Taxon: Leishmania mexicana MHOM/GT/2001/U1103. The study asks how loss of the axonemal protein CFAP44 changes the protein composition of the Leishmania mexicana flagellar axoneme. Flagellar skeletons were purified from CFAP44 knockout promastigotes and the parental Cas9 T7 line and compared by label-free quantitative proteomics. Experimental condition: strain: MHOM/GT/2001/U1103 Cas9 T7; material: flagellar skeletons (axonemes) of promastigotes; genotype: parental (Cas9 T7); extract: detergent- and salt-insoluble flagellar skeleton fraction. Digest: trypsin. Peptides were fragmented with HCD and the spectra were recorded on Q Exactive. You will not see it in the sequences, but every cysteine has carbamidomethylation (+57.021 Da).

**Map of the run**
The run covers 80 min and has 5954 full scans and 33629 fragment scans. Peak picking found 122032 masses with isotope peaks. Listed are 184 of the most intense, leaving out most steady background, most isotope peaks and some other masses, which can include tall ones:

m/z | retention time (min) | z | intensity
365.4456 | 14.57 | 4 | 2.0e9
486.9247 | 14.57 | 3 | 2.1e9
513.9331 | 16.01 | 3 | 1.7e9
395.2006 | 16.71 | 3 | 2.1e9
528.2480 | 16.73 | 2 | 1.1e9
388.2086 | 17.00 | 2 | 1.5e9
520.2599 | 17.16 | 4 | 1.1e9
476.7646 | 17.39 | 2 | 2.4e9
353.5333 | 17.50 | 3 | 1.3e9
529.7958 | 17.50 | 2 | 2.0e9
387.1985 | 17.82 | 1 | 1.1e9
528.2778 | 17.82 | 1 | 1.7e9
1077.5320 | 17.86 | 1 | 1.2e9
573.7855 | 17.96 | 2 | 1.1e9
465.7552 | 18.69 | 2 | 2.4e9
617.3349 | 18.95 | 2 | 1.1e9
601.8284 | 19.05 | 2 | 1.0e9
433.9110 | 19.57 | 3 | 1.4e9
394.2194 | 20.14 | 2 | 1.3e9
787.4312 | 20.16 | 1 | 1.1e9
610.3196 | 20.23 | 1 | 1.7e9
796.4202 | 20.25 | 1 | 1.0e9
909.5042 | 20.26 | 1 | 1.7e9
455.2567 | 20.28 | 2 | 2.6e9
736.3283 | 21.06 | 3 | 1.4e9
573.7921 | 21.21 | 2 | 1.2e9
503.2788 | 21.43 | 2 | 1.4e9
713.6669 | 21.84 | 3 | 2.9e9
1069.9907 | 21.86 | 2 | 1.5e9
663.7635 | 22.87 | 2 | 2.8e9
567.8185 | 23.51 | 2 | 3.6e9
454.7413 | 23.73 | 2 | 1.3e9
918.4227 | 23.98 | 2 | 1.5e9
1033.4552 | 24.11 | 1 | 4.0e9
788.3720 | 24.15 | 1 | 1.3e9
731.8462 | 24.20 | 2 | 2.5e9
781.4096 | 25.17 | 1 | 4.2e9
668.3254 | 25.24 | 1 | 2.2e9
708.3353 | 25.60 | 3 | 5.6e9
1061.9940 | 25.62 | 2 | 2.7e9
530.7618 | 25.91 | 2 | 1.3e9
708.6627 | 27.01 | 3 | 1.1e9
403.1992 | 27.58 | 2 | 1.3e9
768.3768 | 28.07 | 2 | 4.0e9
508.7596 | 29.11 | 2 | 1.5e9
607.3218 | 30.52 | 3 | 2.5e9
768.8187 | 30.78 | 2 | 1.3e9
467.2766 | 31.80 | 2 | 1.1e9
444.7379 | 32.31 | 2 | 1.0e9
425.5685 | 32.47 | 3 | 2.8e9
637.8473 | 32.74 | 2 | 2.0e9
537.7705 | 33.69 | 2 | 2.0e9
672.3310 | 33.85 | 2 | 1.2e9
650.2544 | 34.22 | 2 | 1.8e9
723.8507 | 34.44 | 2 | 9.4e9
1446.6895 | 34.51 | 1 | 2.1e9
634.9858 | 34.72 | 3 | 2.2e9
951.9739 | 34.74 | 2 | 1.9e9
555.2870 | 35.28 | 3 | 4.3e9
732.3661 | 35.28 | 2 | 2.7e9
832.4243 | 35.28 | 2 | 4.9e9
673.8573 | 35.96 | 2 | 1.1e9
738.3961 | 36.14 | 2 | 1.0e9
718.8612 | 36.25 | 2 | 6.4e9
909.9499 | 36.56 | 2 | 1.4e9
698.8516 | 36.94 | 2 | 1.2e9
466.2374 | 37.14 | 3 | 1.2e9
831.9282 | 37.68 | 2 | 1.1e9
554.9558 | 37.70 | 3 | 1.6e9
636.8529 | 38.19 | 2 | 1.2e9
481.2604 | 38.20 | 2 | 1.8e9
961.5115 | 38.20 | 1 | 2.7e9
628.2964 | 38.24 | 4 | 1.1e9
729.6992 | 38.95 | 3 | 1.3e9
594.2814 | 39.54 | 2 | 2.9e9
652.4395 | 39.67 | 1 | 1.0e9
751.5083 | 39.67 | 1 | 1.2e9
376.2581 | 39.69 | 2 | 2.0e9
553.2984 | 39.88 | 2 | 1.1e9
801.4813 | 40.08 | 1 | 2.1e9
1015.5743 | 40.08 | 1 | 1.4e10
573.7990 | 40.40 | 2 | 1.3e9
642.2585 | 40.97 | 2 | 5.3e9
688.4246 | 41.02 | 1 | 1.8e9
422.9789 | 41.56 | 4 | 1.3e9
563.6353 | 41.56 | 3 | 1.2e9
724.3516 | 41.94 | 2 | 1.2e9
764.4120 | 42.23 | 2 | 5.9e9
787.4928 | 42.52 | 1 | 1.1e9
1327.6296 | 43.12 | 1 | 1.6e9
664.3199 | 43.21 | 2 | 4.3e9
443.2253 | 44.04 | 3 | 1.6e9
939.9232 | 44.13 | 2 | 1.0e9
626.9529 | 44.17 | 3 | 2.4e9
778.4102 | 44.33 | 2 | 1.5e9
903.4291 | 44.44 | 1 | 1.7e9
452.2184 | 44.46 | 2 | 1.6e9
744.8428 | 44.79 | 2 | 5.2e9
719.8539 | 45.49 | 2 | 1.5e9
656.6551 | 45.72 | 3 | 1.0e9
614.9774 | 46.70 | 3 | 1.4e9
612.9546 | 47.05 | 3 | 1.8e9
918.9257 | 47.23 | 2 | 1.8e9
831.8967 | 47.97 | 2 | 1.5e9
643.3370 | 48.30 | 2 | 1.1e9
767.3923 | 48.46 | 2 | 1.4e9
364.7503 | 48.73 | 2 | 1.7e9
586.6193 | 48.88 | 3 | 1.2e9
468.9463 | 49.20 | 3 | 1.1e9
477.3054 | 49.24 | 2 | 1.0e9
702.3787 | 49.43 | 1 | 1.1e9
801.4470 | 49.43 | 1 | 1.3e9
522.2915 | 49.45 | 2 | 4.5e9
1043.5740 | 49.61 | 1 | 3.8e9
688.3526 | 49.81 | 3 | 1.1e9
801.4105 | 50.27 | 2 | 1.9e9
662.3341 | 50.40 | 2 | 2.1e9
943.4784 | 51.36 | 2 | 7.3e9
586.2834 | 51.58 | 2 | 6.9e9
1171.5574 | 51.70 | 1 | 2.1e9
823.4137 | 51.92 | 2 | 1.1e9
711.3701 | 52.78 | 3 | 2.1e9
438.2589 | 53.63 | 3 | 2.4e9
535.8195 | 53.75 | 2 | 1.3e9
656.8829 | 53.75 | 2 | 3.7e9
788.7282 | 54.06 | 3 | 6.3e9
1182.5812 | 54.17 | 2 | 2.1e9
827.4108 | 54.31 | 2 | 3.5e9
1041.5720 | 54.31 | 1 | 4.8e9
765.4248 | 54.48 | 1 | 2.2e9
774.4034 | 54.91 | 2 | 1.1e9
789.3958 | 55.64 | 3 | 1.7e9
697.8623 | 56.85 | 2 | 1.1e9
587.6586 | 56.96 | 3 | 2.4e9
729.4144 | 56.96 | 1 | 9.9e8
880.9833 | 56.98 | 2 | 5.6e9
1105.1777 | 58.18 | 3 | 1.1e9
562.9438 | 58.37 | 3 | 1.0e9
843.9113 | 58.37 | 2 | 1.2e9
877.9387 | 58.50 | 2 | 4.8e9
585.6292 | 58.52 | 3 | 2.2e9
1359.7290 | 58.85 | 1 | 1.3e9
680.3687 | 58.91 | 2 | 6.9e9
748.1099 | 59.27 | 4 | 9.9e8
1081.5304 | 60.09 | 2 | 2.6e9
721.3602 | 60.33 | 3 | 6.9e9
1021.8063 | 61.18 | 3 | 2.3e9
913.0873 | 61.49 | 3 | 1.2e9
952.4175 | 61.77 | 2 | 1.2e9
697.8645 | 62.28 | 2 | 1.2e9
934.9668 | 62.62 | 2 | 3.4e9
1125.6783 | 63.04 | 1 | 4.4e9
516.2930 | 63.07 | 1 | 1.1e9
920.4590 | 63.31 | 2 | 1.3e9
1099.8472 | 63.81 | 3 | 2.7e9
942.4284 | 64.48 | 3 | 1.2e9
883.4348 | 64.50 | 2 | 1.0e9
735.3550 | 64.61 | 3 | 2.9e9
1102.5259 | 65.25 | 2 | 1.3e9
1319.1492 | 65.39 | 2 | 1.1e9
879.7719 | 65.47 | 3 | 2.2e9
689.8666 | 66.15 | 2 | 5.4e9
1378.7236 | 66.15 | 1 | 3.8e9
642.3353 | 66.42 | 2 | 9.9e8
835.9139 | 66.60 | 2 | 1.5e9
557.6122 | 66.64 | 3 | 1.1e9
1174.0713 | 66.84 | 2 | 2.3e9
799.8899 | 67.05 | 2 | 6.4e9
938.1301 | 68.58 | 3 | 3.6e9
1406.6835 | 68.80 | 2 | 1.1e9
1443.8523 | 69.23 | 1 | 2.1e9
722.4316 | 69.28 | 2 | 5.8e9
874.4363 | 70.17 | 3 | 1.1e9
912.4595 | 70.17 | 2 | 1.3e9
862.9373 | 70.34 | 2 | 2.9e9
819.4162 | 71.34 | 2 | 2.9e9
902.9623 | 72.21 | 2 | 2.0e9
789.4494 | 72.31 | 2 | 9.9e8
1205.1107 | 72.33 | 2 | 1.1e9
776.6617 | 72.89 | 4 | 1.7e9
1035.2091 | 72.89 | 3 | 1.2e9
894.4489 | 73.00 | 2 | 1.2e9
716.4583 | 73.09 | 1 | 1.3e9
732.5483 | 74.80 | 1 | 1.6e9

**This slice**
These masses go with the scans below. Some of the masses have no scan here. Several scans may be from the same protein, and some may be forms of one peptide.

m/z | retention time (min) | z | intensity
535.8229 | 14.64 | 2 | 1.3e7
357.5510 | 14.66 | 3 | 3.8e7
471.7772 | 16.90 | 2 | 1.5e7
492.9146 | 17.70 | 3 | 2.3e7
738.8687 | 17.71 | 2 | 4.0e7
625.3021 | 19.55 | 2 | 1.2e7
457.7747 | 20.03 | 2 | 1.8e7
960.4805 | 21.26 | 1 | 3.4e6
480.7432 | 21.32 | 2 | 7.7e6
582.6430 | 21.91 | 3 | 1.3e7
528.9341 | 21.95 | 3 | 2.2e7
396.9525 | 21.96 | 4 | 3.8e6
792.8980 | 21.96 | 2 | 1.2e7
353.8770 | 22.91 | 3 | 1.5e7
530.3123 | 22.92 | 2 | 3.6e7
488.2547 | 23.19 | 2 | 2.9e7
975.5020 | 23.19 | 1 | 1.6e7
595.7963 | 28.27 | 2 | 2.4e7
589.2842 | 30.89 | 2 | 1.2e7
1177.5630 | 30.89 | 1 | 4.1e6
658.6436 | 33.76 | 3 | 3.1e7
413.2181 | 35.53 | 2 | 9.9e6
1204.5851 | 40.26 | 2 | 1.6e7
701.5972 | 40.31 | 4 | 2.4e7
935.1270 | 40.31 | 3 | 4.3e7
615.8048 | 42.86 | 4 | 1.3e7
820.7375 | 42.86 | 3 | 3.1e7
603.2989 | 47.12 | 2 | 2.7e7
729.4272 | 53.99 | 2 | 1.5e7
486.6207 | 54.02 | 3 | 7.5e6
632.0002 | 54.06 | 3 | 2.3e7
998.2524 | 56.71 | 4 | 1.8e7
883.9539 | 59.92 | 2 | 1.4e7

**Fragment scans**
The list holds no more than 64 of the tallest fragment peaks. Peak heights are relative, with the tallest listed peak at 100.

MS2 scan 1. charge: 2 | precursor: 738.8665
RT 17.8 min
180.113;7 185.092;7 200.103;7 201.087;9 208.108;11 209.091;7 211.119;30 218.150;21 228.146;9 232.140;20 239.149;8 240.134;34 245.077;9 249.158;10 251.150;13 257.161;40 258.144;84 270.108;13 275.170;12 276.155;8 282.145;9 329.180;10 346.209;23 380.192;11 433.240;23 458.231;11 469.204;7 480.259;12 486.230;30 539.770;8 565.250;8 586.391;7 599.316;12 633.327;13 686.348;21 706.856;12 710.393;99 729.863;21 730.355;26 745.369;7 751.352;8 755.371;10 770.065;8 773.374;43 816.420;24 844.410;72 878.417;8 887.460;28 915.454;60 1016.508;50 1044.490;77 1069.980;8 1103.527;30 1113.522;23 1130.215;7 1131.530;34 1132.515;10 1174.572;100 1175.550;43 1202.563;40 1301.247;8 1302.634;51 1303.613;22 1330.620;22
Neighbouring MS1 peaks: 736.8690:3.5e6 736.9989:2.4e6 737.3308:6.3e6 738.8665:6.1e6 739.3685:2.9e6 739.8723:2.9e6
Marked peaks: 1174.572 a(12), 258.144 y(2)-NH3, 1044.490 b(10), 844.410 b(8), 915.454 b(9), 1302.634 a(13), 773.374 b(7), 257.161 y(2)-H2O, 1202.563 b(12), 1131.530 b(11), 211.119 b(2)-NH3, 486.230 b(4), 1103.527 y(11)-NH3, 887.460 a(9), 730.355 p-NH3(2+), 816.420 a(8), 1113.522 b(11)-H2O, 346.209 y(3), 433.240 y(4), 1330.620 b(13), 729.863 p-H2O(2+), 686.348 b(6), 633.327 y(6), 275.170 y(2), 599.316 b(5), 458.231 b(9)(2+), 755.371 b(7)-H2O, 329.180 y(3)-NH3, 228.146 b(2), 201.087 internal-AE, 878.417 y(9), 469.204 b(4)-NH3, 200.103 internal-AQ
Sequences that fit:
1. AREELSSAAESAQK 99%
Protein: BRE1 E3 ubiquitin ligase (LMXM_32_0590, E9B3P0)

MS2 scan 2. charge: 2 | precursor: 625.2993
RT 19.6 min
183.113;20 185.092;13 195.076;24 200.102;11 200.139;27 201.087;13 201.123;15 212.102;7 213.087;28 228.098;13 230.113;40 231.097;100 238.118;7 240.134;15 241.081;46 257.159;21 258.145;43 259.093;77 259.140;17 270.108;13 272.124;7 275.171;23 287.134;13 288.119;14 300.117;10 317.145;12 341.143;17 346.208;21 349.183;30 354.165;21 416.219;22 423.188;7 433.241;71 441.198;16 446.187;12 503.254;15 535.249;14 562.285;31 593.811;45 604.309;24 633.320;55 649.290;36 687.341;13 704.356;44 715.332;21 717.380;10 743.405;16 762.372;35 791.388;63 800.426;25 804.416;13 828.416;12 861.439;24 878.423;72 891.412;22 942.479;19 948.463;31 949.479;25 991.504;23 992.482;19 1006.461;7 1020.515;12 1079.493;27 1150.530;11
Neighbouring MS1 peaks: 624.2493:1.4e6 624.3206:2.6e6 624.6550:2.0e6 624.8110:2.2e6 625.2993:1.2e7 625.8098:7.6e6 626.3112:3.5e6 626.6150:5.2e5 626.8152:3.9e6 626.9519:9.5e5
Compared with scan 1, the neutral mass is about 227.13 Da lighter. The peaks in common include scan 1's y(2), y(3), y(4), y(6) and y(9). Moved by the same mass: that scan's b(4) to 259.093 (b(2) here).
Marked peaks: 231.097 a(2), 259.093 b(2), 878.423 y(9), 433.241 y(4), 791.388 y(8), 633.320 y(6), 241.081 b(2)-H2O, 704.356 y(7), 258.145 y(2)-NH3, 230.113 internal-SAA, 562.285 y(5), 275.171 y(2), 991.504 y(10), 354.165 b(3)-H2O, 257.159 y(2)-H2O, 346.208 y(3), 183.113 internal-LS-H2O, 441.198 b(4)-H2O, 201.123 internal-LS, 288.119 internal-AES, 270.108 internal-AES-H2O, 201.087 internal-AE, 287.134 internal-SAQ, 317.145 internal-SSAA, 200.102 internal-AQ, 272.124 internal-AAE, 212.102 internal-SAA-H2O
Sequences that fit:
1. EELSSAAESAQK 99%
Protein: BRE1 E3 ubiquitin ligase (LMXM_32_0590, E9B3P0)

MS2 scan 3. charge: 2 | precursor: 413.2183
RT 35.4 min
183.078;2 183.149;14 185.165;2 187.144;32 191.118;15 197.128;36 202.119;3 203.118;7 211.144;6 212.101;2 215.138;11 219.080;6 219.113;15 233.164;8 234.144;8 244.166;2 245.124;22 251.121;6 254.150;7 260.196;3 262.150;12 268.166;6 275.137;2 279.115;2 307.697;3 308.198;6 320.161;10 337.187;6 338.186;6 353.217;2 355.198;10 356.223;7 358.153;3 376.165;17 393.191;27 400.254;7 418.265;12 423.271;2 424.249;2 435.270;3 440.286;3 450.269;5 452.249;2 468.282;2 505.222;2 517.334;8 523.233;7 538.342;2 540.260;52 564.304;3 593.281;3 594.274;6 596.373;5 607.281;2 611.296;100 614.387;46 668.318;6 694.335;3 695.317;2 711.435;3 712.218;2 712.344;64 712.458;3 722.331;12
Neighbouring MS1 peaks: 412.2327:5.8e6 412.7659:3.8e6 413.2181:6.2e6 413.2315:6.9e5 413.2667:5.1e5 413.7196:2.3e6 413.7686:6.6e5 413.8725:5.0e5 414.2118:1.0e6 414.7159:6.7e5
Marked peaks: 611.296 y(5), 712.344 y(6), 540.260 y(4), 197.128 b(2)-H2O, 187.144 a(2), 393.191 y(3), 245.124 y(2)-NH3, 376.165 y(3)-NH3, 191.118 internal-AF-CO, 219.113 internal-AF, 262.150 y(2), 215.138 b(2), 320.161 internal-TAF, 523.233 y(4)-NH3, 594.274 y(5)-NH3, 251.121 internal-FM-CO, 219.080 internal-MS, 268.166 b(3)-H2O, 694.335 y(6)-H2O, 593.281 y(5)-H2O, 695.317 y(6)-NH3, 279.115 internal-FM
Sequences that fit:
1. LTAFMSR 99%
Protein: BRE1 E3 ubiquitin ligase (LMXM_32_0590, E9B3P0)
Looks chimeric with: LPPVGTLK, charge 2, m/z 412.77; its peaks: 211.144 b(2), 260.196 y(2), 308.198 b(3), 418.265 y(4), 517.334 y(5), 614.387 y(6), 711.435 y(7)

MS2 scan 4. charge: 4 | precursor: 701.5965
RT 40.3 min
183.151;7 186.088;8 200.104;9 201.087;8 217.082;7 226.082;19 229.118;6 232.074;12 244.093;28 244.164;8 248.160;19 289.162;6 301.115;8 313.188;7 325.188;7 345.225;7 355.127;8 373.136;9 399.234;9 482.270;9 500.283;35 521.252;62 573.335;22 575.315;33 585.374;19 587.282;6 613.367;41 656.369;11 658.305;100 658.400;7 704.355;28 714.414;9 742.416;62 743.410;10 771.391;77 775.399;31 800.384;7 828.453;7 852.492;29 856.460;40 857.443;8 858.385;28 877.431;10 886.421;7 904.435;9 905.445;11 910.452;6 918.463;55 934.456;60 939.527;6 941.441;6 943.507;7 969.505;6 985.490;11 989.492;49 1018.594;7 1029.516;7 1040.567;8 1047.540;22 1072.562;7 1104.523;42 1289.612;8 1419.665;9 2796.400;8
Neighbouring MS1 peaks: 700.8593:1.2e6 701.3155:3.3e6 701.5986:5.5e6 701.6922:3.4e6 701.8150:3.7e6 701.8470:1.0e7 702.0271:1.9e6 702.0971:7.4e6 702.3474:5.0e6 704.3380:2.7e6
Marked peaks: 742.416 b(6), 934.456 y(8), 613.367 b(5), 856.460 b(7), 500.283 b(4), 1047.540 y(9), 248.160 y(2), 585.374 a(5), 985.490 b(8), 877.431 y(7), 714.414 a(6), 399.234 b(3), 482.270 b(4)-H2O, 373.136 internal-ENE, 1419.665 y(12), 355.127 internal-ENE-H2O, 1029.516 y(9)-H2O, 886.421 b(23)(3+), 828.453 a(7), 313.188 internal-AQL
Sequences that fit:
1. RIETLENESAQLDEQIGSQREETK 99%
Protein: BRE1 E3 ubiquitin ligase (LMXM_32_0590, E9B3P0)

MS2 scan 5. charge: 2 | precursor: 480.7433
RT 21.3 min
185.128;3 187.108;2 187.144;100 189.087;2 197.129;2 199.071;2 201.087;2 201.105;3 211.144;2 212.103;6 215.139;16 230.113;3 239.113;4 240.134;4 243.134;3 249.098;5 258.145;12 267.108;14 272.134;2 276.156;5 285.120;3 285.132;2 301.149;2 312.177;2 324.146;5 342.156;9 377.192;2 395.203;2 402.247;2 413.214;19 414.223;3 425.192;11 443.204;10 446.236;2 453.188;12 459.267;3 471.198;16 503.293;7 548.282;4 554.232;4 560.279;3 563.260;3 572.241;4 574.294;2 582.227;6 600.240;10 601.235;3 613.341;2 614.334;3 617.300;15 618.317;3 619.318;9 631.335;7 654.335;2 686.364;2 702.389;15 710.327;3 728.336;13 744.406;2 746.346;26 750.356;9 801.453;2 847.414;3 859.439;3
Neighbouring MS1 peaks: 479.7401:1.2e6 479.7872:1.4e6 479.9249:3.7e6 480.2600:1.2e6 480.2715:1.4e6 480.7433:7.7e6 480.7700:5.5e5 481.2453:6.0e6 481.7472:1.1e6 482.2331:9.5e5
Marked peaks: 187.144 a(2), 746.346 y(6), 413.214 y(3), 215.139 b(2), 471.198 internal-EGFH, 617.300 y(5), 267.108 internal-HE, 728.336 y(6)-H2O, 258.145 y(2)-H2O, 342.156 internal-GFH, 276.156 y(2), 249.098 internal-HE-H2O, 239.113 internal-HE-CO, 548.282 b(5), 560.279 y(4), 243.134 internal-LE, 859.439 y(7), 285.132 internal-FH, 272.134 y(4)-NH3(2+), 197.129 b(2)-H2O, 395.203 y(3)-H2O
Sequences that fit:
1. TLEGFHEK 99%
Protein: BRE1 E3 ubiquitin ligase (LMXM_32_0590, E9B3P0)

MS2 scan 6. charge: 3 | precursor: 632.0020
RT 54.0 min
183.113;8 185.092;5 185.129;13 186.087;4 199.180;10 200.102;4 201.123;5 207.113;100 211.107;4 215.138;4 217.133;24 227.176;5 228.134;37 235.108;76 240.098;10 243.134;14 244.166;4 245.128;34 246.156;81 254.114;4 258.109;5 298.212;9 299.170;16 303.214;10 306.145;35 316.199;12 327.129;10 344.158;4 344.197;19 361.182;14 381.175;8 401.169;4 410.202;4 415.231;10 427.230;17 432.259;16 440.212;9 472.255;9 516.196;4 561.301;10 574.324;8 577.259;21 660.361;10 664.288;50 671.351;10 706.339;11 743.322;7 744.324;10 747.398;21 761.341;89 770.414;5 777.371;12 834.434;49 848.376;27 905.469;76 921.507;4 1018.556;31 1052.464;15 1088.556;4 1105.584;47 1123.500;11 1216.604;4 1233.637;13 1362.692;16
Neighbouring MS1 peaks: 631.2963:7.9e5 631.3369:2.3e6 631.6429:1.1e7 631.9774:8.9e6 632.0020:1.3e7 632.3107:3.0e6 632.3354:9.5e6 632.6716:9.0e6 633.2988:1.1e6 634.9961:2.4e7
Marked peaks: 207.113 a(2), 235.108 b(2), 905.469 y(8), 834.434 y(7), 1105.584 y(10), 306.145 b(3), 1018.556 y(9), 747.398 y(6), 1362.692 y(12), 432.259 y(3), 243.134 internal-LE, 1233.637 y(11), 185.129 internal-AL, 561.301 y(4), 415.231 y(3)-NH3, 660.361 y(5), 240.098 internal-EQ-H2O, 303.214 y(2), 199.180 internal-LL-CO, 298.212 internal-ALL, 183.113 internal-SI-H2O, 201.123 internal-SI, 258.109 internal-EQ, 227.176 internal-LL, 1088.556 y(10)-NH3, 215.138 internal-LE-CO, 1216.604 b(12)-H2O
Sequences that fit:
1. AYALLEQSIASSVEERK 99%
Protein: BRE1 E3 ubiquitin ligase (LMXM_32_0590, E9B3P0)
Looks chimeric with: LNAQPFVAGFSPSSEDAR, charge 3, m/z 631.64; its peaks: 228.134 b(2), 246.156 y(2), 299.170 b(3), 361.182 y(3), 427.230 b(4), 577.259 y(5), 664.288 y(6), 671.351 b(6), 761.341 y(7), 848.376 y(8), 1052.464 y(10), 1123.500 y(11)

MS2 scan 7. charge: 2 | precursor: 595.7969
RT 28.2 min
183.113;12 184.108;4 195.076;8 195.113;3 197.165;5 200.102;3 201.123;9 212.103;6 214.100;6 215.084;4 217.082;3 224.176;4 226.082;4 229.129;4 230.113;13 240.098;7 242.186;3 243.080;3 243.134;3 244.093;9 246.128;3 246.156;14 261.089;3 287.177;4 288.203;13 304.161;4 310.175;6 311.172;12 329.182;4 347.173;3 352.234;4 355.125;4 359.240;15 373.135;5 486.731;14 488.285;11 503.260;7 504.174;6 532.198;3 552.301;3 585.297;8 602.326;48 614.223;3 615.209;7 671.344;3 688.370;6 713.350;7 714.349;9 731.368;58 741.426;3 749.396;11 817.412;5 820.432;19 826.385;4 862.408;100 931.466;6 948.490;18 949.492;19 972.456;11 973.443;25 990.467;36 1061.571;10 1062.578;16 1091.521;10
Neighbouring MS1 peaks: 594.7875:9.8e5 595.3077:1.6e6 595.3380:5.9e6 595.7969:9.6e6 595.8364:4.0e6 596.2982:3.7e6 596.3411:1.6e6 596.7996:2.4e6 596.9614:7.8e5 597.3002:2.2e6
Marked peaks: 862.408 y(7), 731.368 y(6), 602.326 y(5), 990.467 y(8), 973.443 y(8)-NH3, 359.240 y(3), 246.156 y(2), 486.731 y(8)-H2O(2+), 230.113 internal-TQ, 183.113 b(2)-H2O, 311.172 b(3)-H2O, 488.285 y(4), 972.456 y(8)-H2O, 1091.521 y(9), 244.093 internal-EN, 201.123 b(2), 585.297 y(5)-NH3, 212.103 internal-TQ-H2O, 504.174 internal-MENE, 373.135 internal-ENE, 226.082 internal-EN-H2O, 229.129 y(2)-NH3, 355.125 internal-ENE-H2O, 329.182 b(3), 243.080 internal-ME-H2O, 243.134 internal-EL, 261.089 internal-ME
Sequences that fit:
1. VTQMENELAR 99%
Protein: BRE1 E3 ubiquitin ligase (LMXM_32_0590, E9B3P0)

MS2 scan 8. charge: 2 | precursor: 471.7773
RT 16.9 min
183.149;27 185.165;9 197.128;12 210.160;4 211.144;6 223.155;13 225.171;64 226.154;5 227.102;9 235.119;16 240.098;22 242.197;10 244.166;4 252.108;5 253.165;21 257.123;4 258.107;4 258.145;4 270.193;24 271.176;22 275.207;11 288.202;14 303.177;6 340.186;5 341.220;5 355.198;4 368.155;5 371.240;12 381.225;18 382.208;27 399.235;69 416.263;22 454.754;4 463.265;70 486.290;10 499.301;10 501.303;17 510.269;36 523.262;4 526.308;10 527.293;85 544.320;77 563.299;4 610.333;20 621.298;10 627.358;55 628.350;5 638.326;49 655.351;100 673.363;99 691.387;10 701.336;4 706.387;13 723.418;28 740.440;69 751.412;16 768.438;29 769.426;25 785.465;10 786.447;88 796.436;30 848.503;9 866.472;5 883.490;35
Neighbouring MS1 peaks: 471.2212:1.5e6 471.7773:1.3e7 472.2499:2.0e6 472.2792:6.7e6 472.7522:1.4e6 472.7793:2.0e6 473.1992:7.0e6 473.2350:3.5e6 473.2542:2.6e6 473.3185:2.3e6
Marked peaks: 655.351 b(5), 673.363 y(5), 786.447 y(6), 527.293 b(4), 544.320 y(4), 463.265 p-NH3(2+), 399.235 b(3), 740.440 a(6), 627.358 a(5), 638.326 b(5)-NH3, 510.269 b(4)-NH3, 768.438 b(6), 382.208 b(3)-NH3, 769.426 y(6)-NH3, 270.193 b(2), 271.176 y(2)-NH3, 416.263 y(3), 240.098 internal-EQ-H2O, 253.165 b(2)-NH3, 381.225 b(3)-H2O, 751.412 b(6)-NH3, 288.202 y(2), 371.240 a(3), 242.197 a(2), 499.301 a(4), 526.308 y(4)-H2O, 257.123 internal-QQ, 258.107 internal-EQ
Sequences that fit:
1. RIEQQLR 99%
Protein: BRE1 E3 ubiquitin ligase (LMXM_32_0590, E9B3P0)

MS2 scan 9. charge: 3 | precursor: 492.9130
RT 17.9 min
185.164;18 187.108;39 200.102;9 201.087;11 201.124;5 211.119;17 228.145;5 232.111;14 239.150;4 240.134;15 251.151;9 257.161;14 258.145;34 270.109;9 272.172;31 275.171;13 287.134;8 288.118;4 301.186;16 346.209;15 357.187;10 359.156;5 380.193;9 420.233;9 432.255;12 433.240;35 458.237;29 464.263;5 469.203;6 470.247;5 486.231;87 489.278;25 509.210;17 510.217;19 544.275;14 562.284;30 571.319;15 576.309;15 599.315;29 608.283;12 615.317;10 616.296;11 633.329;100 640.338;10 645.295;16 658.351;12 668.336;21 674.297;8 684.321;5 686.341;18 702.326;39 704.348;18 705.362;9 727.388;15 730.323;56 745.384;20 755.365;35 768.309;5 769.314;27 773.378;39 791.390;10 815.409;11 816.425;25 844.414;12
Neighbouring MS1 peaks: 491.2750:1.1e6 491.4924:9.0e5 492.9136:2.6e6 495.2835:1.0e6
The same neutral mass as scan 1, in a different charge state and at about the same time. Shared peaks include scan 1's b(4), b(5), b(6), b(7), b(8), y(2), y(3) and y(4).
Marked peaks: 486.231 b(4), 773.378 b(7), 433.240 y(4), 755.365 b(7)-H2O, 258.145 y(2)-NH3, 562.284 y(5), 599.315 b(5), 458.237 a(4), 816.425 a(8), 668.336 b(6)-H2O, 745.384 a(7), 686.341 b(6), 211.119 b(2)-NH3, 346.209 y(3), 571.319 a(5), 257.161 y(2)-H2O, 544.275 y(5)-H2O, 275.171 y(2), 658.351 a(6), 844.414 b(8), 201.087 internal-AE, 616.296 y(6)-NH3, 791.390 y(8), 357.187 b(3), 270.109 internal-AES-H2O, 200.102 internal-AQ, 287.134 internal-SAQ, 469.203 b(4)-NH3, 359.156 internal-SAAE, 228.145 b(2), 201.124 internal-LS, 288.118 internal-AES
Sequences that fit:
1. AREELSSAAESAQK 99%
Protein: BRE1 E3 ubiquitin ligase (LMXM_32_0590, E9B3P0)

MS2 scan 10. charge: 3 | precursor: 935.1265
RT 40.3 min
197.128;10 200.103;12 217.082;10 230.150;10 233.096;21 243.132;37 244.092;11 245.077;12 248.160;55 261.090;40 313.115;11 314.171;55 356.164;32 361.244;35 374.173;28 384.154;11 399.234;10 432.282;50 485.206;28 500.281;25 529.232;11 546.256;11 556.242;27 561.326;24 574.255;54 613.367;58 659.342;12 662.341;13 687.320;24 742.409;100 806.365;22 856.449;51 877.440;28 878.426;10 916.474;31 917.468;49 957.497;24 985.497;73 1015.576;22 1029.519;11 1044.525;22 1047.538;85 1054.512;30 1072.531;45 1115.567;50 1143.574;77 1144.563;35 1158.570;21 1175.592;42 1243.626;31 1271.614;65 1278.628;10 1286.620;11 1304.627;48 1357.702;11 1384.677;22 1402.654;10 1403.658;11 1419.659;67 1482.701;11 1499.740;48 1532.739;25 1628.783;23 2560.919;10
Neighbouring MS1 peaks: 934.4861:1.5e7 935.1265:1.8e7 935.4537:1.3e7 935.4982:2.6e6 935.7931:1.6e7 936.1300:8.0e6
The same neutral mass as scan 4, at another charge and at about the same time. The peaks in common include scan 4's b(5), b(6), b(7), b(8), y(2), y(7), y(9) and y(12).
Marked peaks: 742.409 b(6), 1047.538 y(9), 1143.574 b(10), 985.497 b(8), 1419.659 y(12), 1271.614 b(11), 613.367 b(5), 248.160 y(2), 856.449 b(7), 1115.567 a(10), 1304.627 y(11), 1499.740 b(13), 1072.531 b(9), 1175.592 y(10), 243.132 internal-IE, 1243.626 a(11), 1054.512 b(9)-H2O, 877.440 y(7), 500.281 b(4), 1532.739 y(13), 957.497 a(8), 1628.783 b(14), 806.365 b(14)-NH3(2+), 1044.525 a(9), 1158.570 y(10)-NH3, 662.341 y(5), 245.077 internal-DE, 200.103 internal-AQ, 1029.519 y(9)-H2O, 1403.658 y(12)-NH3 isotope, 1482.701 b(13)-NH3, 244.092 internal-EN, 1286.620 y(11)-H2O, 1278.628 b(22)(2+), 1402.654 y(12)-NH3, 230.150 y(2)-H2O, 217.082 internal-ES, 399.234 b(3)
Sequences that fit:
1. RIETLENESAQLDEQIGSQREETK 99%
Protein: BRE1 E3 ubiquitin ligase (LMXM_32_0590, E9B3P0)

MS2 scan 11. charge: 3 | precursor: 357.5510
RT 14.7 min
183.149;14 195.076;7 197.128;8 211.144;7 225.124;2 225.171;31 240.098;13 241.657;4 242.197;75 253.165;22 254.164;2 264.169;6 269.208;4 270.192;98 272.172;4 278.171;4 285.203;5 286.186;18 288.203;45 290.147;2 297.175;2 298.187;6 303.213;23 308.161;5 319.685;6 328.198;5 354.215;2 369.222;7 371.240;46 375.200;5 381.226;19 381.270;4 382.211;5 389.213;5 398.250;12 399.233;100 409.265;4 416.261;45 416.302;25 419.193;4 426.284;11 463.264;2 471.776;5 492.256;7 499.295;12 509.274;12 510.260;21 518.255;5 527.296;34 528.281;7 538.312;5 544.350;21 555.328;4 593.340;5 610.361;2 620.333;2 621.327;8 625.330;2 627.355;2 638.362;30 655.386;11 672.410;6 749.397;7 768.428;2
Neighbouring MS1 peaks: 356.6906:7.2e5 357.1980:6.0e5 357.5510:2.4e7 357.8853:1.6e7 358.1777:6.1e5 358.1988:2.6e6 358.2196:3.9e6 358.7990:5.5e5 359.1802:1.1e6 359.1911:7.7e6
Relative to scan 8, the neutral mass is about 128.09 Da heavier. The peaks in common include that scan's b(2), b(3), b(4) and b(6). Shifted by that mass: that scan's y(2) to 416.302 (y(3) here), y(3) to 544.350 (y(4) here), y(4) to 672.410 (y(5) here).
Marked peaks: 399.233 b(3), 270.192 b(2), 242.197 a(2), 371.240 a(3), 527.296 b(4), 416.302 y(3), 303.213 y(2), 253.165 b(2)-NH3, 510.260 b(4)-NH3, 544.350 y(4), 381.226 b(3)-H2O, 286.186 y(2)-NH3, 499.295 a(4), 398.250 internal-QLR, 509.274 b(4)-H2O, 655.386 y(5)-NH3, 672.410 y(5), 264.169 y(4)-NH3(2+), 328.198 y(5)-NH3(2+), 382.211 b(3)-NH3, 285.203 y(2)-H2O, 768.428 b(6)
Sequences that fit:
1. RIEQQLRK 90%
Protein: BRE1 E3 ubiquitin ligase (LMXM_32_0590, E9B3P0)

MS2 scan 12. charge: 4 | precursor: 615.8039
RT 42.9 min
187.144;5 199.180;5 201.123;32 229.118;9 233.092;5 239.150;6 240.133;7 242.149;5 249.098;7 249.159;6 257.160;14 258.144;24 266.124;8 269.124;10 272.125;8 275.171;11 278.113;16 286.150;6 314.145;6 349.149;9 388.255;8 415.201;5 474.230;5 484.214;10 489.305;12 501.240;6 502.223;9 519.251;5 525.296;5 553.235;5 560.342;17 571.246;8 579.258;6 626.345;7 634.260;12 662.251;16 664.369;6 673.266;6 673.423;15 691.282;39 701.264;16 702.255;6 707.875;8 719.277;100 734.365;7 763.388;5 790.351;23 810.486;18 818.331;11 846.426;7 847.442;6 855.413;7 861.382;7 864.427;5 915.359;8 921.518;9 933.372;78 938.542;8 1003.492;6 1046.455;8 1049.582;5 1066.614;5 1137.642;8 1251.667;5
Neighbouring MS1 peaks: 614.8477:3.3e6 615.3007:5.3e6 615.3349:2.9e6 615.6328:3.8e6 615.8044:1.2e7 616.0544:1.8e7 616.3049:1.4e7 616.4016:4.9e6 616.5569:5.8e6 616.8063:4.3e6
Marked peaks: 719.277 b(6), 933.372 b(8), 691.282 a(6), 201.123 internal-DL-CO, 258.144 y(2)-NH3, 790.351 a(7), 810.486 y(7), 560.342 y(5), 662.251 b(5), 278.113 internal-YN, 701.264 b(6)-H2O, 673.423 y(6), 257.160 y(2)-H2O, 489.305 y(4), 634.260 a(5), 818.331 b(7), 275.171 y(2), 484.214 b(4)-H2O, 269.124 b(2)-NH3, 229.118 internal-DL, 502.223 b(4), 349.149 internal-YNA, 921.518 y(8)-NH3, 915.359 b(8)-H2O, 707.875 y(12)(2+), 1046.455 b(9), 938.542 y(8), 272.125 internal-GVD, 1137.642 y(10), 388.255 y(3), 266.124 internal-QH, 626.345 y(11)(2+), 286.150 b(2), 702.255 b(6)-NH3, 314.145 internal-NAQ, 242.149 internal-LQ, 1251.667 y(11), 1049.582 y(9)-NH3, 1066.614 y(9), 415.201 b(3), 525.296 y(9)-NH3(2+), 474.230 a(4)
Sequences that fit:
1. ERESCGVDLYNAQQHLATLQK 99%
Protein: BRE1 E3 ubiquitin ligase (LMXM_32_0590, E9B3P0)

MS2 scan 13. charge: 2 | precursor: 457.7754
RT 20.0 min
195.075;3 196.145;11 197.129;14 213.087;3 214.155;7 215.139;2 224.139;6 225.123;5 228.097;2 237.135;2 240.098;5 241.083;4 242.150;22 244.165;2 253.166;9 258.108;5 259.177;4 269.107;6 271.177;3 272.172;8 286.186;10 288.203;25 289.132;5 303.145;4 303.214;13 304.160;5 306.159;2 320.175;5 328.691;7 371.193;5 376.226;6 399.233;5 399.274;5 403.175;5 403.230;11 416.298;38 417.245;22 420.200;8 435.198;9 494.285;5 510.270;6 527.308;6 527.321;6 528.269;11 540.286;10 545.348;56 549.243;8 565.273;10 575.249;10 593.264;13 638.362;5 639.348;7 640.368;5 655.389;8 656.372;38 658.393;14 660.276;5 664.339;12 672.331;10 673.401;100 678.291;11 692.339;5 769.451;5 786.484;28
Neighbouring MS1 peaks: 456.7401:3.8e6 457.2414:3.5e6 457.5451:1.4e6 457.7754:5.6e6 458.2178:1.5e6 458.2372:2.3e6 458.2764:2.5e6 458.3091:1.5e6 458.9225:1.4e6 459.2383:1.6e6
Marked peaks: 673.401 y(5), 416.298 y(3), 656.372 y(5)-NH3, 786.484 y(6), 242.150 b(3), 303.214 y(2), 286.186 y(2)-NH3, 655.389 y(5)-H2O, 328.691 y(5)-NH3(2+), 214.155 a(3), 224.139 b(3)-H2O, 240.098 internal-QE-H2O, 371.193 internal-LQE, 399.233 internal-EIR, 258.108 internal-QE, 399.274 y(3)-NH3, 769.451 y(6)-NH3
Sequences that fit:
1. GALQEIRK 99%
Protein: BRE1 E3 ubiquitin ligase (LMXM_32_0590, E9B3P0)

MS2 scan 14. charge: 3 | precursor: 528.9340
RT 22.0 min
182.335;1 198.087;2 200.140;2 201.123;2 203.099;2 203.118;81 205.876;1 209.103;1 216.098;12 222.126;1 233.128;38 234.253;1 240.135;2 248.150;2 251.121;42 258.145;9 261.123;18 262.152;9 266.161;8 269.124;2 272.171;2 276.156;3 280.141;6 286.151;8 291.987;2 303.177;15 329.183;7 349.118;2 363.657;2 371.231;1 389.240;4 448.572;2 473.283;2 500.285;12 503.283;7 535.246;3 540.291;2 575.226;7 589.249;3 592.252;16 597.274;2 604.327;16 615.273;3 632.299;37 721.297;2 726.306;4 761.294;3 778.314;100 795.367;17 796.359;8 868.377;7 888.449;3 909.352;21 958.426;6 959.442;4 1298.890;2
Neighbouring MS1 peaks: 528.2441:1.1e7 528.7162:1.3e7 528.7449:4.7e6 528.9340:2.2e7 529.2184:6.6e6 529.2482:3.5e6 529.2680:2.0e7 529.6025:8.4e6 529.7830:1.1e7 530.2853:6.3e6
Marked peaks: 604.327 y(5), 258.145 y(2)-H2O, 868.377 b(8), 503.283 y(4), 280.141 b(3), 389.240 y(3), 276.156 y(2), 371.231 y(3)-H2O
Sequences that fit:
1. AAHKTEDDITNLEK 90%
Protein: BRE1 E3 ubiquitin ligase (LMXM_32_0590, E9B3P0)
Looks chimeric with: PYYPSGESR, charge 2, m/z 528.24; its peaks: 261.123 b(2), 262.152 y(2), 535.246 y(5), 632.299 y(6), 795.367 y(7), 958.426 y(8)

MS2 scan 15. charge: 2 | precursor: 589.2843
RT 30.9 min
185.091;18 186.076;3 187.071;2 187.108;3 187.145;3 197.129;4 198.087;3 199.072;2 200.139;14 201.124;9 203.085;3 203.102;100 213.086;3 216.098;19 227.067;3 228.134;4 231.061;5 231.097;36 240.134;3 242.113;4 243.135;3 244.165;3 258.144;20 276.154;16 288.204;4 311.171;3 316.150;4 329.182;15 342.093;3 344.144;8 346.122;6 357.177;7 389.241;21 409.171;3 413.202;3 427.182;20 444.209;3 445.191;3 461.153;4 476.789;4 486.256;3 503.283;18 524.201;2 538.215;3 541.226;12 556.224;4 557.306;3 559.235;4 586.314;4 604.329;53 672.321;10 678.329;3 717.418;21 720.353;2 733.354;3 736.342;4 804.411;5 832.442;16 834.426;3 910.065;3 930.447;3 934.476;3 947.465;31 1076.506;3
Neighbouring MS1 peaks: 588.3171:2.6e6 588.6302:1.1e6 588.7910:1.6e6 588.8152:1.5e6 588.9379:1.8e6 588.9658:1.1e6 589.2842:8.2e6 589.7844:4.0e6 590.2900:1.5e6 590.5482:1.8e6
Compared with scan 14, this peptide measures about 407.23 Da lighter. The peaks in common include scan 14's y(2), y(3), y(4) and y(5). Moved by the same mass: that scan's b(8) to 461.153 (b(4) here).
Marked peaks: 203.102 a(2), 604.329 y(5), 231.097 b(2), 947.465 y(8), 389.241 y(3), 717.418 y(6), 258.144 y(2)-H2O, 216.098 internal-TN, 503.283 y(4), 832.442 y(7), 276.154 y(2), 329.182 internal-ITN, 200.139 internal-NL-CO, 344.144 internal-DDI, 357.177 internal-NLE, 346.122 b(3), 231.061 internal-DD, 556.224 b(5)-H2O, 228.134 internal-NL, 586.314 y(5)-H2O, 461.153 b(4), 486.256 y(4)-NH3, 213.086 b(2)-H2O, 444.209 internal-DITN, 198.087 internal-TN-H2O, 930.447 y(8)-NH3, 243.135 internal-LE, 445.191 internal-DDIT, 1076.506 y(9), 311.171 internal-ITN-H2O
Sequences that fit:
1. TEDDITNLEK 99%
Protein: BRE1 E3 ubiquitin ligase (LMXM_32_0590, E9B3P0)

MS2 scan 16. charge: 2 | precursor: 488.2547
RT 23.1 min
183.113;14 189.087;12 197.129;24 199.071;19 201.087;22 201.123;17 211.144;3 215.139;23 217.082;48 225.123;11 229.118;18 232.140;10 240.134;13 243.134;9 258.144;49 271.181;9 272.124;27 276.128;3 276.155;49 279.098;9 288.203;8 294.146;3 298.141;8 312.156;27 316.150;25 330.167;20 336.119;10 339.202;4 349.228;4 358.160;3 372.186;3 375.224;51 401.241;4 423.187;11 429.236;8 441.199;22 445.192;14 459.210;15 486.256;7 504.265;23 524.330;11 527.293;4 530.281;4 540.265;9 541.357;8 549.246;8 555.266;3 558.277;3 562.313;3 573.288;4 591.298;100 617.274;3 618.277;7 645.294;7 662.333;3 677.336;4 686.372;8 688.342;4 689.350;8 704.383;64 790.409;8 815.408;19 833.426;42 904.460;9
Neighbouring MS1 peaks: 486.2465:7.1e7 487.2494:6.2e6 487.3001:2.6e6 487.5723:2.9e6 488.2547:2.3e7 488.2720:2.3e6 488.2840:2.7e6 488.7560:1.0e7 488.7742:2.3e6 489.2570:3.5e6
Marked peaks: 591.298 y(5), 704.383 y(6), 375.224 y(3), 258.144 y(2)-H2O, 276.155 y(2), 217.082 internal-SE, 833.426 y(7), 272.124 b(3), 312.156 internal-ELS-H2O, 316.150 internal-SEV, 215.139 internal-EL-CO, 504.265 y(4), 201.087 internal-AE, 330.167 internal-ELS, 199.071 internal-SE-H2O, 815.408 y(7)-H2O, 229.118 internal-EV, 201.123 internal-LS, 459.210 internal-ELSE, 445.192 internal-SEVE, 183.113 internal-LS-H2O, 189.087 internal-SE-CO, 225.123 internal-EL-H2O, 243.134 internal-EL, 904.460 y(8), 686.372 y(6)-H2O, 429.236 internal-LSEV, 298.141 internal-SEV-H2O, 486.256 y(4)-H2O, 573.288 y(5)-H2O, 358.160 internal-EVE
Sequences that fit:
1. AAELSEVEK 99%
Protein: BRE1 E3 ubiquitin ligase (LMXM_32_0590, E9B3P0)

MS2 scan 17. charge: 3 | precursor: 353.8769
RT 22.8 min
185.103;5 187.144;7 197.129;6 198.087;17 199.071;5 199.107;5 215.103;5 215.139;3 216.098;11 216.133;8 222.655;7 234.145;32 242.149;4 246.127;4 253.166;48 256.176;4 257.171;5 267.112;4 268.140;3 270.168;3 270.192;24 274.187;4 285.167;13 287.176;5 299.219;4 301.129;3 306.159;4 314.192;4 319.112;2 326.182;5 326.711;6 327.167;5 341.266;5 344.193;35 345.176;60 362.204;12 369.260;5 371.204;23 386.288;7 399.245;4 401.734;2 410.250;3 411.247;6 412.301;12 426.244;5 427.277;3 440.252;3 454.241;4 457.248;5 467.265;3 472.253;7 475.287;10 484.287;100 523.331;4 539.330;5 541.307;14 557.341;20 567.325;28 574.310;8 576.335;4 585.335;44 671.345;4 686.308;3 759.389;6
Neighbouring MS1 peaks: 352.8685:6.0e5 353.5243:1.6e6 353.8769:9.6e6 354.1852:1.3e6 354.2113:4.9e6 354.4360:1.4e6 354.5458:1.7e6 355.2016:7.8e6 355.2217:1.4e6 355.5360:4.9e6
Marked peaks: 484.287 b(4), 345.176 y(3)-NH3, 253.166 b(2)-NH3, 585.335 b(5), 344.193 y(3)-H2O, 234.145 y(2), 567.325 b(5)-H2O, 270.192 b(2), 371.204 internal-RVD, 557.341 a(5), 198.087 internal-QS-H2O, 362.204 y(3), 216.098 internal-QS, 475.287 y(4), 216.133 y(2)-H2O, 187.144 internal-TL-CO, 472.253 internal-RVDT, 197.129 internal-TL-H2O, 341.266 a(3), 369.260 b(3), 215.103 internal-VD, 242.149 internal-LQ, 576.335 y(5), 256.176 internal-RV, 215.139 internal-TL, 467.265 b(4)-NH3
Sequences that fit:
1. IRVDTLQSK 99%
Protein: BRE1 E3 ubiquitin ligase (LMXM_32_0590, E9B3P0)

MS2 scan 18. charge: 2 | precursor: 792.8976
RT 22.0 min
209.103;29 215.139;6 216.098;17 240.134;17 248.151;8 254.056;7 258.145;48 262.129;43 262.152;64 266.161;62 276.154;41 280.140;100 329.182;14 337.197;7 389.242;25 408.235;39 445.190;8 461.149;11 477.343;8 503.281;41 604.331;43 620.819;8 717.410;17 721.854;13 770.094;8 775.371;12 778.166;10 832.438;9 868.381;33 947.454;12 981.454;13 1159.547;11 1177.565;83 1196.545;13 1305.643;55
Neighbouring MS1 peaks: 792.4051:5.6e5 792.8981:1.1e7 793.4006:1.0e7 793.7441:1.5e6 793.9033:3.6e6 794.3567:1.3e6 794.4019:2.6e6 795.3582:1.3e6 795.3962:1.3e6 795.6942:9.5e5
The same neutral mass as scan 14, at another charge and at about the same time. Recurring here: that scan's b(3), b(8), y(2), y(3), y(4) and y(5).
Marked peaks: 280.140 b(3), 1177.565 y(10), 266.161 internal-HK, 1305.643 y(11), 258.145 y(2)-H2O, 604.331 y(5), 262.129 b(3)-H2O, 503.281 y(4), 276.154 y(2), 408.235 b(4), 868.381 b(8), 209.103 internal-AH, 389.242 y(3), 717.410 y(6), 216.098 internal-TN, 329.182 internal-ITN, 1196.545 b(11), 981.454 b(9), 721.854 y(12)(2+), 947.454 y(8), 1159.547 y(10)-H2O, 461.149 internal-TEDD, 832.438 y(7), 445.190 internal-DDIT, 337.197 internal-AHK, 215.139 internal-IT
Sequences that fit:
1. AAHKTEDDITNLEK 99%
Protein: BRE1 E3 ubiquitin ligase (LMXM_32_0590, E9B3P0)

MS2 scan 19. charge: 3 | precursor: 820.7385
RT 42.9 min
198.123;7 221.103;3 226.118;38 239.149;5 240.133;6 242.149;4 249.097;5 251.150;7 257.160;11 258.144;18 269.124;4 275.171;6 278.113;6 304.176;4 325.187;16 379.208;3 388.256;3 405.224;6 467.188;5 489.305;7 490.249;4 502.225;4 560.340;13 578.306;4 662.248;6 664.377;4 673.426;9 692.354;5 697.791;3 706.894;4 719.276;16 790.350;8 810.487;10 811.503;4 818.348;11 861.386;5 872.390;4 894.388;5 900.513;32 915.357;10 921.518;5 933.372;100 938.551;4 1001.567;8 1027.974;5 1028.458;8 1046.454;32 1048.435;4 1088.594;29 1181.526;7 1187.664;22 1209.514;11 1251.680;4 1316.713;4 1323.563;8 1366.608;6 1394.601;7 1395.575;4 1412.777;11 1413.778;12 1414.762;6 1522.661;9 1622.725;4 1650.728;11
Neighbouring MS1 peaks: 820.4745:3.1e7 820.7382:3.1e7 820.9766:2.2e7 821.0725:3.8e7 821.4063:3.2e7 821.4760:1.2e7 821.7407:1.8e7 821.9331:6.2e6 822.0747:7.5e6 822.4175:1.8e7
The same neutral mass as scan 12, in a different charge state and at about the same time. Shared peaks include that scan's y(2), y(3), y(4), y(5), y(6), y(7), y(8) and y(11).
Marked peaks: 933.372 b(8), 1046.454 b(9), 258.144 y(2)-NH3, 719.276 b(6), 560.340 y(5), 257.160 y(2)-H2O, 1650.728 b(14), 1209.514 b(10), 818.348 b(7), 915.357 b(8)-H2O, 810.487 y(7), 673.426 y(6), 1522.661 b(13), 1028.458 b(9)-H2O, 1323.563 b(11), 790.350 a(7), 1181.526 a(10), 489.305 y(4), 251.150 internal-HL, 1394.601 b(12), 1366.608 a(12), 278.113 internal-YN, 1414.762 y(12), 662.248 b(5), 275.171 y(2), 1027.974 b(18)-H2O(2+), 921.518 y(8)-NH3, 894.388 b(15)(2+), 467.188 b(8)(2+), 1622.725 a(14), 269.124 b(2)-NH3, 1251.680 y(11), 242.149 internal-LQ, 502.225 b(4), 938.551 y(8), 388.256 y(3), 379.208 internal-QHL
Sequences that fit:
1. ERESCGVDLYNAQQHLATLQK 99%
Protein: BRE1 E3 ubiquitin ligase (LMXM_32_0590, E9B3P0)

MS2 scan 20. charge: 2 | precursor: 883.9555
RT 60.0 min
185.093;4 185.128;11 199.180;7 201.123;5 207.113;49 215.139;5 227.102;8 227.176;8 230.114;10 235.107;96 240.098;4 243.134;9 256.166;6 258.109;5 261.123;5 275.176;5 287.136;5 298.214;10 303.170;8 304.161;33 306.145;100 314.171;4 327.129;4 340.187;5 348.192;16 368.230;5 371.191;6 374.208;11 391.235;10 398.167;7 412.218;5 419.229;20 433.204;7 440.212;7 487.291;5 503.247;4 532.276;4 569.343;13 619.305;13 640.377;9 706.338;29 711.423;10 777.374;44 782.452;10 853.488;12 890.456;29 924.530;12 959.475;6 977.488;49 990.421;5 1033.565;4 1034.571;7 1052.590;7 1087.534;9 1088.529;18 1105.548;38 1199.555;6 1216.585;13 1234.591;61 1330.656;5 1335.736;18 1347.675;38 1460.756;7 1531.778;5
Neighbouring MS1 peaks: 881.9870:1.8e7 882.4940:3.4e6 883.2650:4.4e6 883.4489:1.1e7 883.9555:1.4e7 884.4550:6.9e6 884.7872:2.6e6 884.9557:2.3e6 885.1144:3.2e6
Marked peaks: 306.145 b(3), 235.107 b(2), 1234.591 y(11), 977.488 y(9), 207.113 a(2), 777.374 y(7), 1347.675 y(12), 1105.548 y(10), 304.161 y(2), 890.456 y(8), 706.338 y(6), 419.229 b(4), 1088.529 y(10)-NH3, 348.192 internal-YAL, 619.305 y(5), 1216.585 y(11)-H2O, 185.128 internal-AL, 391.235 a(4), 298.214 internal-ALL, 230.114 internal-EQ-CO, 1087.534 y(10)-H2O, 243.134 internal-LE, 227.176 internal-LL, 199.180 internal-LL-CO, 433.204 y(3), 1460.756 y(13), 371.191 internal-LEQ, 959.475 y(9)-H2O, 287.136 y(2)-NH3, 1330.656 y(12)-NH3, 258.109 internal-EQ, 201.123 internal-SI, 215.139 internal-LE-CO, 532.276 y(4), 240.098 internal-EQ-H2O
Sequences that fit:
1. AYALLEQSIASSVEER isolated at M+1 99%
Protein: BRE1 E3 ubiquitin ligase (LMXM_32_0590, E9B3P0)

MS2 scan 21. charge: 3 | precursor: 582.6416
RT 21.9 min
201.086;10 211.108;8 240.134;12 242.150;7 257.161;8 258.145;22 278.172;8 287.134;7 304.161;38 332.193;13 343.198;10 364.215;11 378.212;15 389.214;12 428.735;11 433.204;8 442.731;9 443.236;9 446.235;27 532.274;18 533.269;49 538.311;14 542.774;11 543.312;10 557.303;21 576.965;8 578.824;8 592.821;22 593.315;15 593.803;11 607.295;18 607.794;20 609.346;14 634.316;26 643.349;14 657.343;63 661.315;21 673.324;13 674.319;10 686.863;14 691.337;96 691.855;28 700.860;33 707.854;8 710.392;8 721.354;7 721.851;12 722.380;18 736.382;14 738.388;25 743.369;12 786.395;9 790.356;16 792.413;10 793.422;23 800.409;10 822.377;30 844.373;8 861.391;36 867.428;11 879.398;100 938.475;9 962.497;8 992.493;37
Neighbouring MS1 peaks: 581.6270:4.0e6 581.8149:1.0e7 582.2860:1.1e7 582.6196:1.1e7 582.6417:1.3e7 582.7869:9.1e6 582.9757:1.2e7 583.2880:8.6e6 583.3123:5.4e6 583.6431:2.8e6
Marked peaks: 657.343 b(12)(2+), 861.391 y(9)-NH3, 700.860 b(13)(2+), 691.855 b(13)-H2O(2+), 738.388 b(6)-NH3, 592.821 b(11)(2+), 258.145 y(2)-NH3, 557.303 b(10)(2+), 378.212 b(6)(2+), 736.382 b(14)(2+), 609.346 b(5)-NH3, 800.409 b(15)(2+), 257.161 y(2)-H2O, 576.965 p-NH3(3+), 287.134 internal-SAQ
Sequences that fit:
1. LRAREELSSAAESAQK 90%
Protein: BRE1 E3 ubiquitin ligase (LMXM_32_0590, E9B3P0)
Looks chimeric with: TALGMGTSGGNAK, charge 2, m/z 582.79; its peaks: 332.193 y(3), 343.198 b(4), 389.214 y(4), 446.235 y(5), 533.269 y(6), 634.316 y(7), 691.337 y(8), 822.377 y(9), 879.398 y(10)

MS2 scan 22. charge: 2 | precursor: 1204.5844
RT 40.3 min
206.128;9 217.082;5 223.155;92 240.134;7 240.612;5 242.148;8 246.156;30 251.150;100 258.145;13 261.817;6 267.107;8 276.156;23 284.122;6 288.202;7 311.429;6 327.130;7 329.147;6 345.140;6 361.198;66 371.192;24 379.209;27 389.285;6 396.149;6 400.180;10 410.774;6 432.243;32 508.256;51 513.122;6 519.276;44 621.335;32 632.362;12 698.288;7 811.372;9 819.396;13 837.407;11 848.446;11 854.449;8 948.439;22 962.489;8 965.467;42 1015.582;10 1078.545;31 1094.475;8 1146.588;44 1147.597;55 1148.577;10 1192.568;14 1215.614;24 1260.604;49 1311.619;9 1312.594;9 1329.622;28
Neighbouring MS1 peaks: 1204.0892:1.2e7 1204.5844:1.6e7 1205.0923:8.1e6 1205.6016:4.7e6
Marked peaks: 251.150 b(2), 223.155 a(2), 361.198 b(3)-H2O, 508.256 b(4), 519.276 y(5), 965.467 b(8), 432.243 y(4), 621.335 b(5), 1078.545 b(9), 1329.622 y(12), 379.209 b(3), 1215.614 b(10), 371.192 internal-LQE, 276.156 y(2), 948.439 b(8)-NH3, 1192.568 y(11), 819.396 b(7)-H2O, 258.145 y(2)-H2O, 632.362 y(6), 837.407 b(7), 848.446 y(8), 1311.619 y(12)-H2O, 1312.594 y(12)-NH3, 962.489 y(9), 267.107 internal-HE, 242.148 internal-LQ, 327.130 internal-SEQ-H2O, 345.140 internal-SEQ, 217.082 internal-SE
Sequences that fit:
1. HLQELSEQIHETNSELSGVEK isolated at M+1 90%
Protein: BRE1 E3 ubiquitin ligase (LMXM_32_0590, E9B3P0)

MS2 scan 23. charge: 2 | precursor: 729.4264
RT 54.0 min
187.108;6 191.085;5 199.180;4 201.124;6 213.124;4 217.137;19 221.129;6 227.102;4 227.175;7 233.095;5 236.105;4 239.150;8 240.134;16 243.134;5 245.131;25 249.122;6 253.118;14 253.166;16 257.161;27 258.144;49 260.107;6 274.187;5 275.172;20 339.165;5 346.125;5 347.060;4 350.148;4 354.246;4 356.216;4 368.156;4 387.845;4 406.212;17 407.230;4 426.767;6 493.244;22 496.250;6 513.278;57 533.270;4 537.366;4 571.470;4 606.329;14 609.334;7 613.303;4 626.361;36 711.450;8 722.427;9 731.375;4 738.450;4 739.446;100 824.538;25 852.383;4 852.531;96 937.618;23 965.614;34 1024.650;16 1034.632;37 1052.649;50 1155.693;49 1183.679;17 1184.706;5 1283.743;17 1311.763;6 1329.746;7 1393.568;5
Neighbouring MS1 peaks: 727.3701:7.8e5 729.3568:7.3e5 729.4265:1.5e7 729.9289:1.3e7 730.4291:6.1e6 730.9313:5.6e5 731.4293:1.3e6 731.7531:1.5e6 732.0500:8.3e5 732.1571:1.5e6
Marked peaks: 739.446 b(6), 852.531 b(7), 513.278 b(4), 1052.649 b(9), 258.144 y(2)-NH3, 1155.693 a(10), 1034.632 b(9)-H2O, 626.361 b(5), 965.614 b(8), 257.161 y(2)-H2O, 824.538 a(7), 937.618 a(8), 493.244 y(4), 275.172 y(2), 406.212 y(3), 1183.679 b(10), 1024.650 a(9), 253.166 b(2)-NH3, 606.329 y(5), 722.427 b(6)-NH3, 711.450 a(6), 227.175 internal-LL, 609.334 b(5)-NH3, 260.107 internal-MQ, 426.767 b(7)(2+), 201.124 internal-LS, 496.250 b(4)-NH3, 199.180 internal-LL-CO
Sequences that fit:
1. LRQDLLILSMQK 99%
Protein: BRE1 E3 ubiquitin ligase (LMXM_32_0590, E9B3P0)

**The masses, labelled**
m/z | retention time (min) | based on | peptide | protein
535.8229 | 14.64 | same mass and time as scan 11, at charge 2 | RIEQQLRK | BRE1 E3 ubiquitin ligase (E9B3P0)
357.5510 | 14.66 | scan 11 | RIEQQLRK | BRE1 E3 ubiquitin ligase (E9B3P0)
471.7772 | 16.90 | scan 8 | RIEQQLR | BRE1 E3 ubiquitin ligase (E9B3P0)
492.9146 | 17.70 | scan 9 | AREELSSAAESAQK | BRE1 E3 ubiquitin ligase (E9B3P0)
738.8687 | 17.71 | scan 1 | AREELSSAAESAQK | BRE1 E3 ubiquitin ligase (E9B3P0)
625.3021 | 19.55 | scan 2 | EELSSAAESAQK | BRE1 E3 ubiquitin ligase (E9B3P0)
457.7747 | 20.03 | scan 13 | GALQEIRK | BRE1 E3 ubiquitin ligase (E9B3P0)
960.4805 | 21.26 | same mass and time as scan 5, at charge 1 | TLEGFHEK | BRE1 E3 ubiquitin ligase (E9B3P0)
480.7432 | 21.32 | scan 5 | TLEGFHEK | BRE1 E3 ubiquitin ligase (E9B3P0)
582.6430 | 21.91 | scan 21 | LRAREELSSAAESAQK | BRE1 E3 ubiquitin ligase (E9B3P0)
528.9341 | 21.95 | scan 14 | AAHKTEDDITNLEK | BRE1 E3 ubiquitin ligase (E9B3P0)
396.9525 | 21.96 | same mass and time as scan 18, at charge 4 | AAHKTEDDITNLEK | BRE1 E3 ubiquitin ligase (E9B3P0)
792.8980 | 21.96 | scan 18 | AAHKTEDDITNLEK | BRE1 E3 ubiquitin ligase (E9B3P0)
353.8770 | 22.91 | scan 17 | IRVDTLQSK | BRE1 E3 ubiquitin ligase (E9B3P0)
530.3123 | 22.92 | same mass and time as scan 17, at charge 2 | IRVDTLQSK | BRE1 E3 ubiquitin ligase (E9B3P0)
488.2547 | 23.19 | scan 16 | AAELSEVEK | BRE1 E3 ubiquitin ligase (E9B3P0)
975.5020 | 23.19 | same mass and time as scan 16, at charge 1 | AAELSEVEK | BRE1 E3 ubiquitin ligase (E9B3P0)
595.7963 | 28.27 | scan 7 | VTQMENELAR | BRE1 E3 ubiquitin ligase (E9B3P0)
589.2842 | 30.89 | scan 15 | TEDDITNLEK | BRE1 E3 ubiquitin ligase (E9B3P0)
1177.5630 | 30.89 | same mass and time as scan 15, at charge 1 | TEDDITNLEK | BRE1 E3 ubiquitin ligase (E9B3P0)
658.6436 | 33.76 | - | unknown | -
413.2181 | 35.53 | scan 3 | LTAFMSR | BRE1 E3 ubiquitin ligase (E9B3P0)
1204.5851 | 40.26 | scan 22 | HLQELSEQIHETNSELSGVEK isolated at M+1 | BRE1 E3 ubiquitin ligase (E9B3P0)
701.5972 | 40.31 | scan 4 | RIETLENESAQLDEQIGSQREETK | BRE1 E3 ubiquitin ligase (E9B3P0)
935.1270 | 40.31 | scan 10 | RIETLENESAQLDEQIGSQREETK | BRE1 E3 ubiquitin ligase (E9B3P0)
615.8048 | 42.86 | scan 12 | ERESCGVDLYNAQQHLATLQK | BRE1 E3 ubiquitin ligase (E9B3P0)
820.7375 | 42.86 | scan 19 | ERESCGVDLYNAQQHLATLQK | BRE1 E3 ubiquitin ligase (E9B3P0)
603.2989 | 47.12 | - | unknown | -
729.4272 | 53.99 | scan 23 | LRQDLLILSMQK | BRE1 E3 ubiquitin ligase (E9B3P0)
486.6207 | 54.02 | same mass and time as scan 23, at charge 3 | LRQDLLILSMQK | BRE1 E3 ubiquitin ligase (E9B3P0)
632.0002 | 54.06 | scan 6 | AYALLEQSIASSVEERK | BRE1 E3 ubiquitin ligase (E9B3P0)
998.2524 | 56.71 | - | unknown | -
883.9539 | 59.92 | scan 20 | AYALLEQSIASSVEER isolated at M+1 | BRE1 E3 ubiquitin ligase (E9B3P0)

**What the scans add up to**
- Scans 1, 2, 3, 4, 5, 6, 7, 8, 9, 10, 11, 12, 13, 14, 15, 16, 17, 18, 19, 20, 21, 22 and 23: 19 peptides of BRE1 E3 ubiquitin ligase (LMXM_32_0590, E9B3P0). These scans cover residues 32-89, 101-116, 159-172, 175-210, 289-295, 320-336, 346-354, 386-393 and 405-423 of its 875 residues.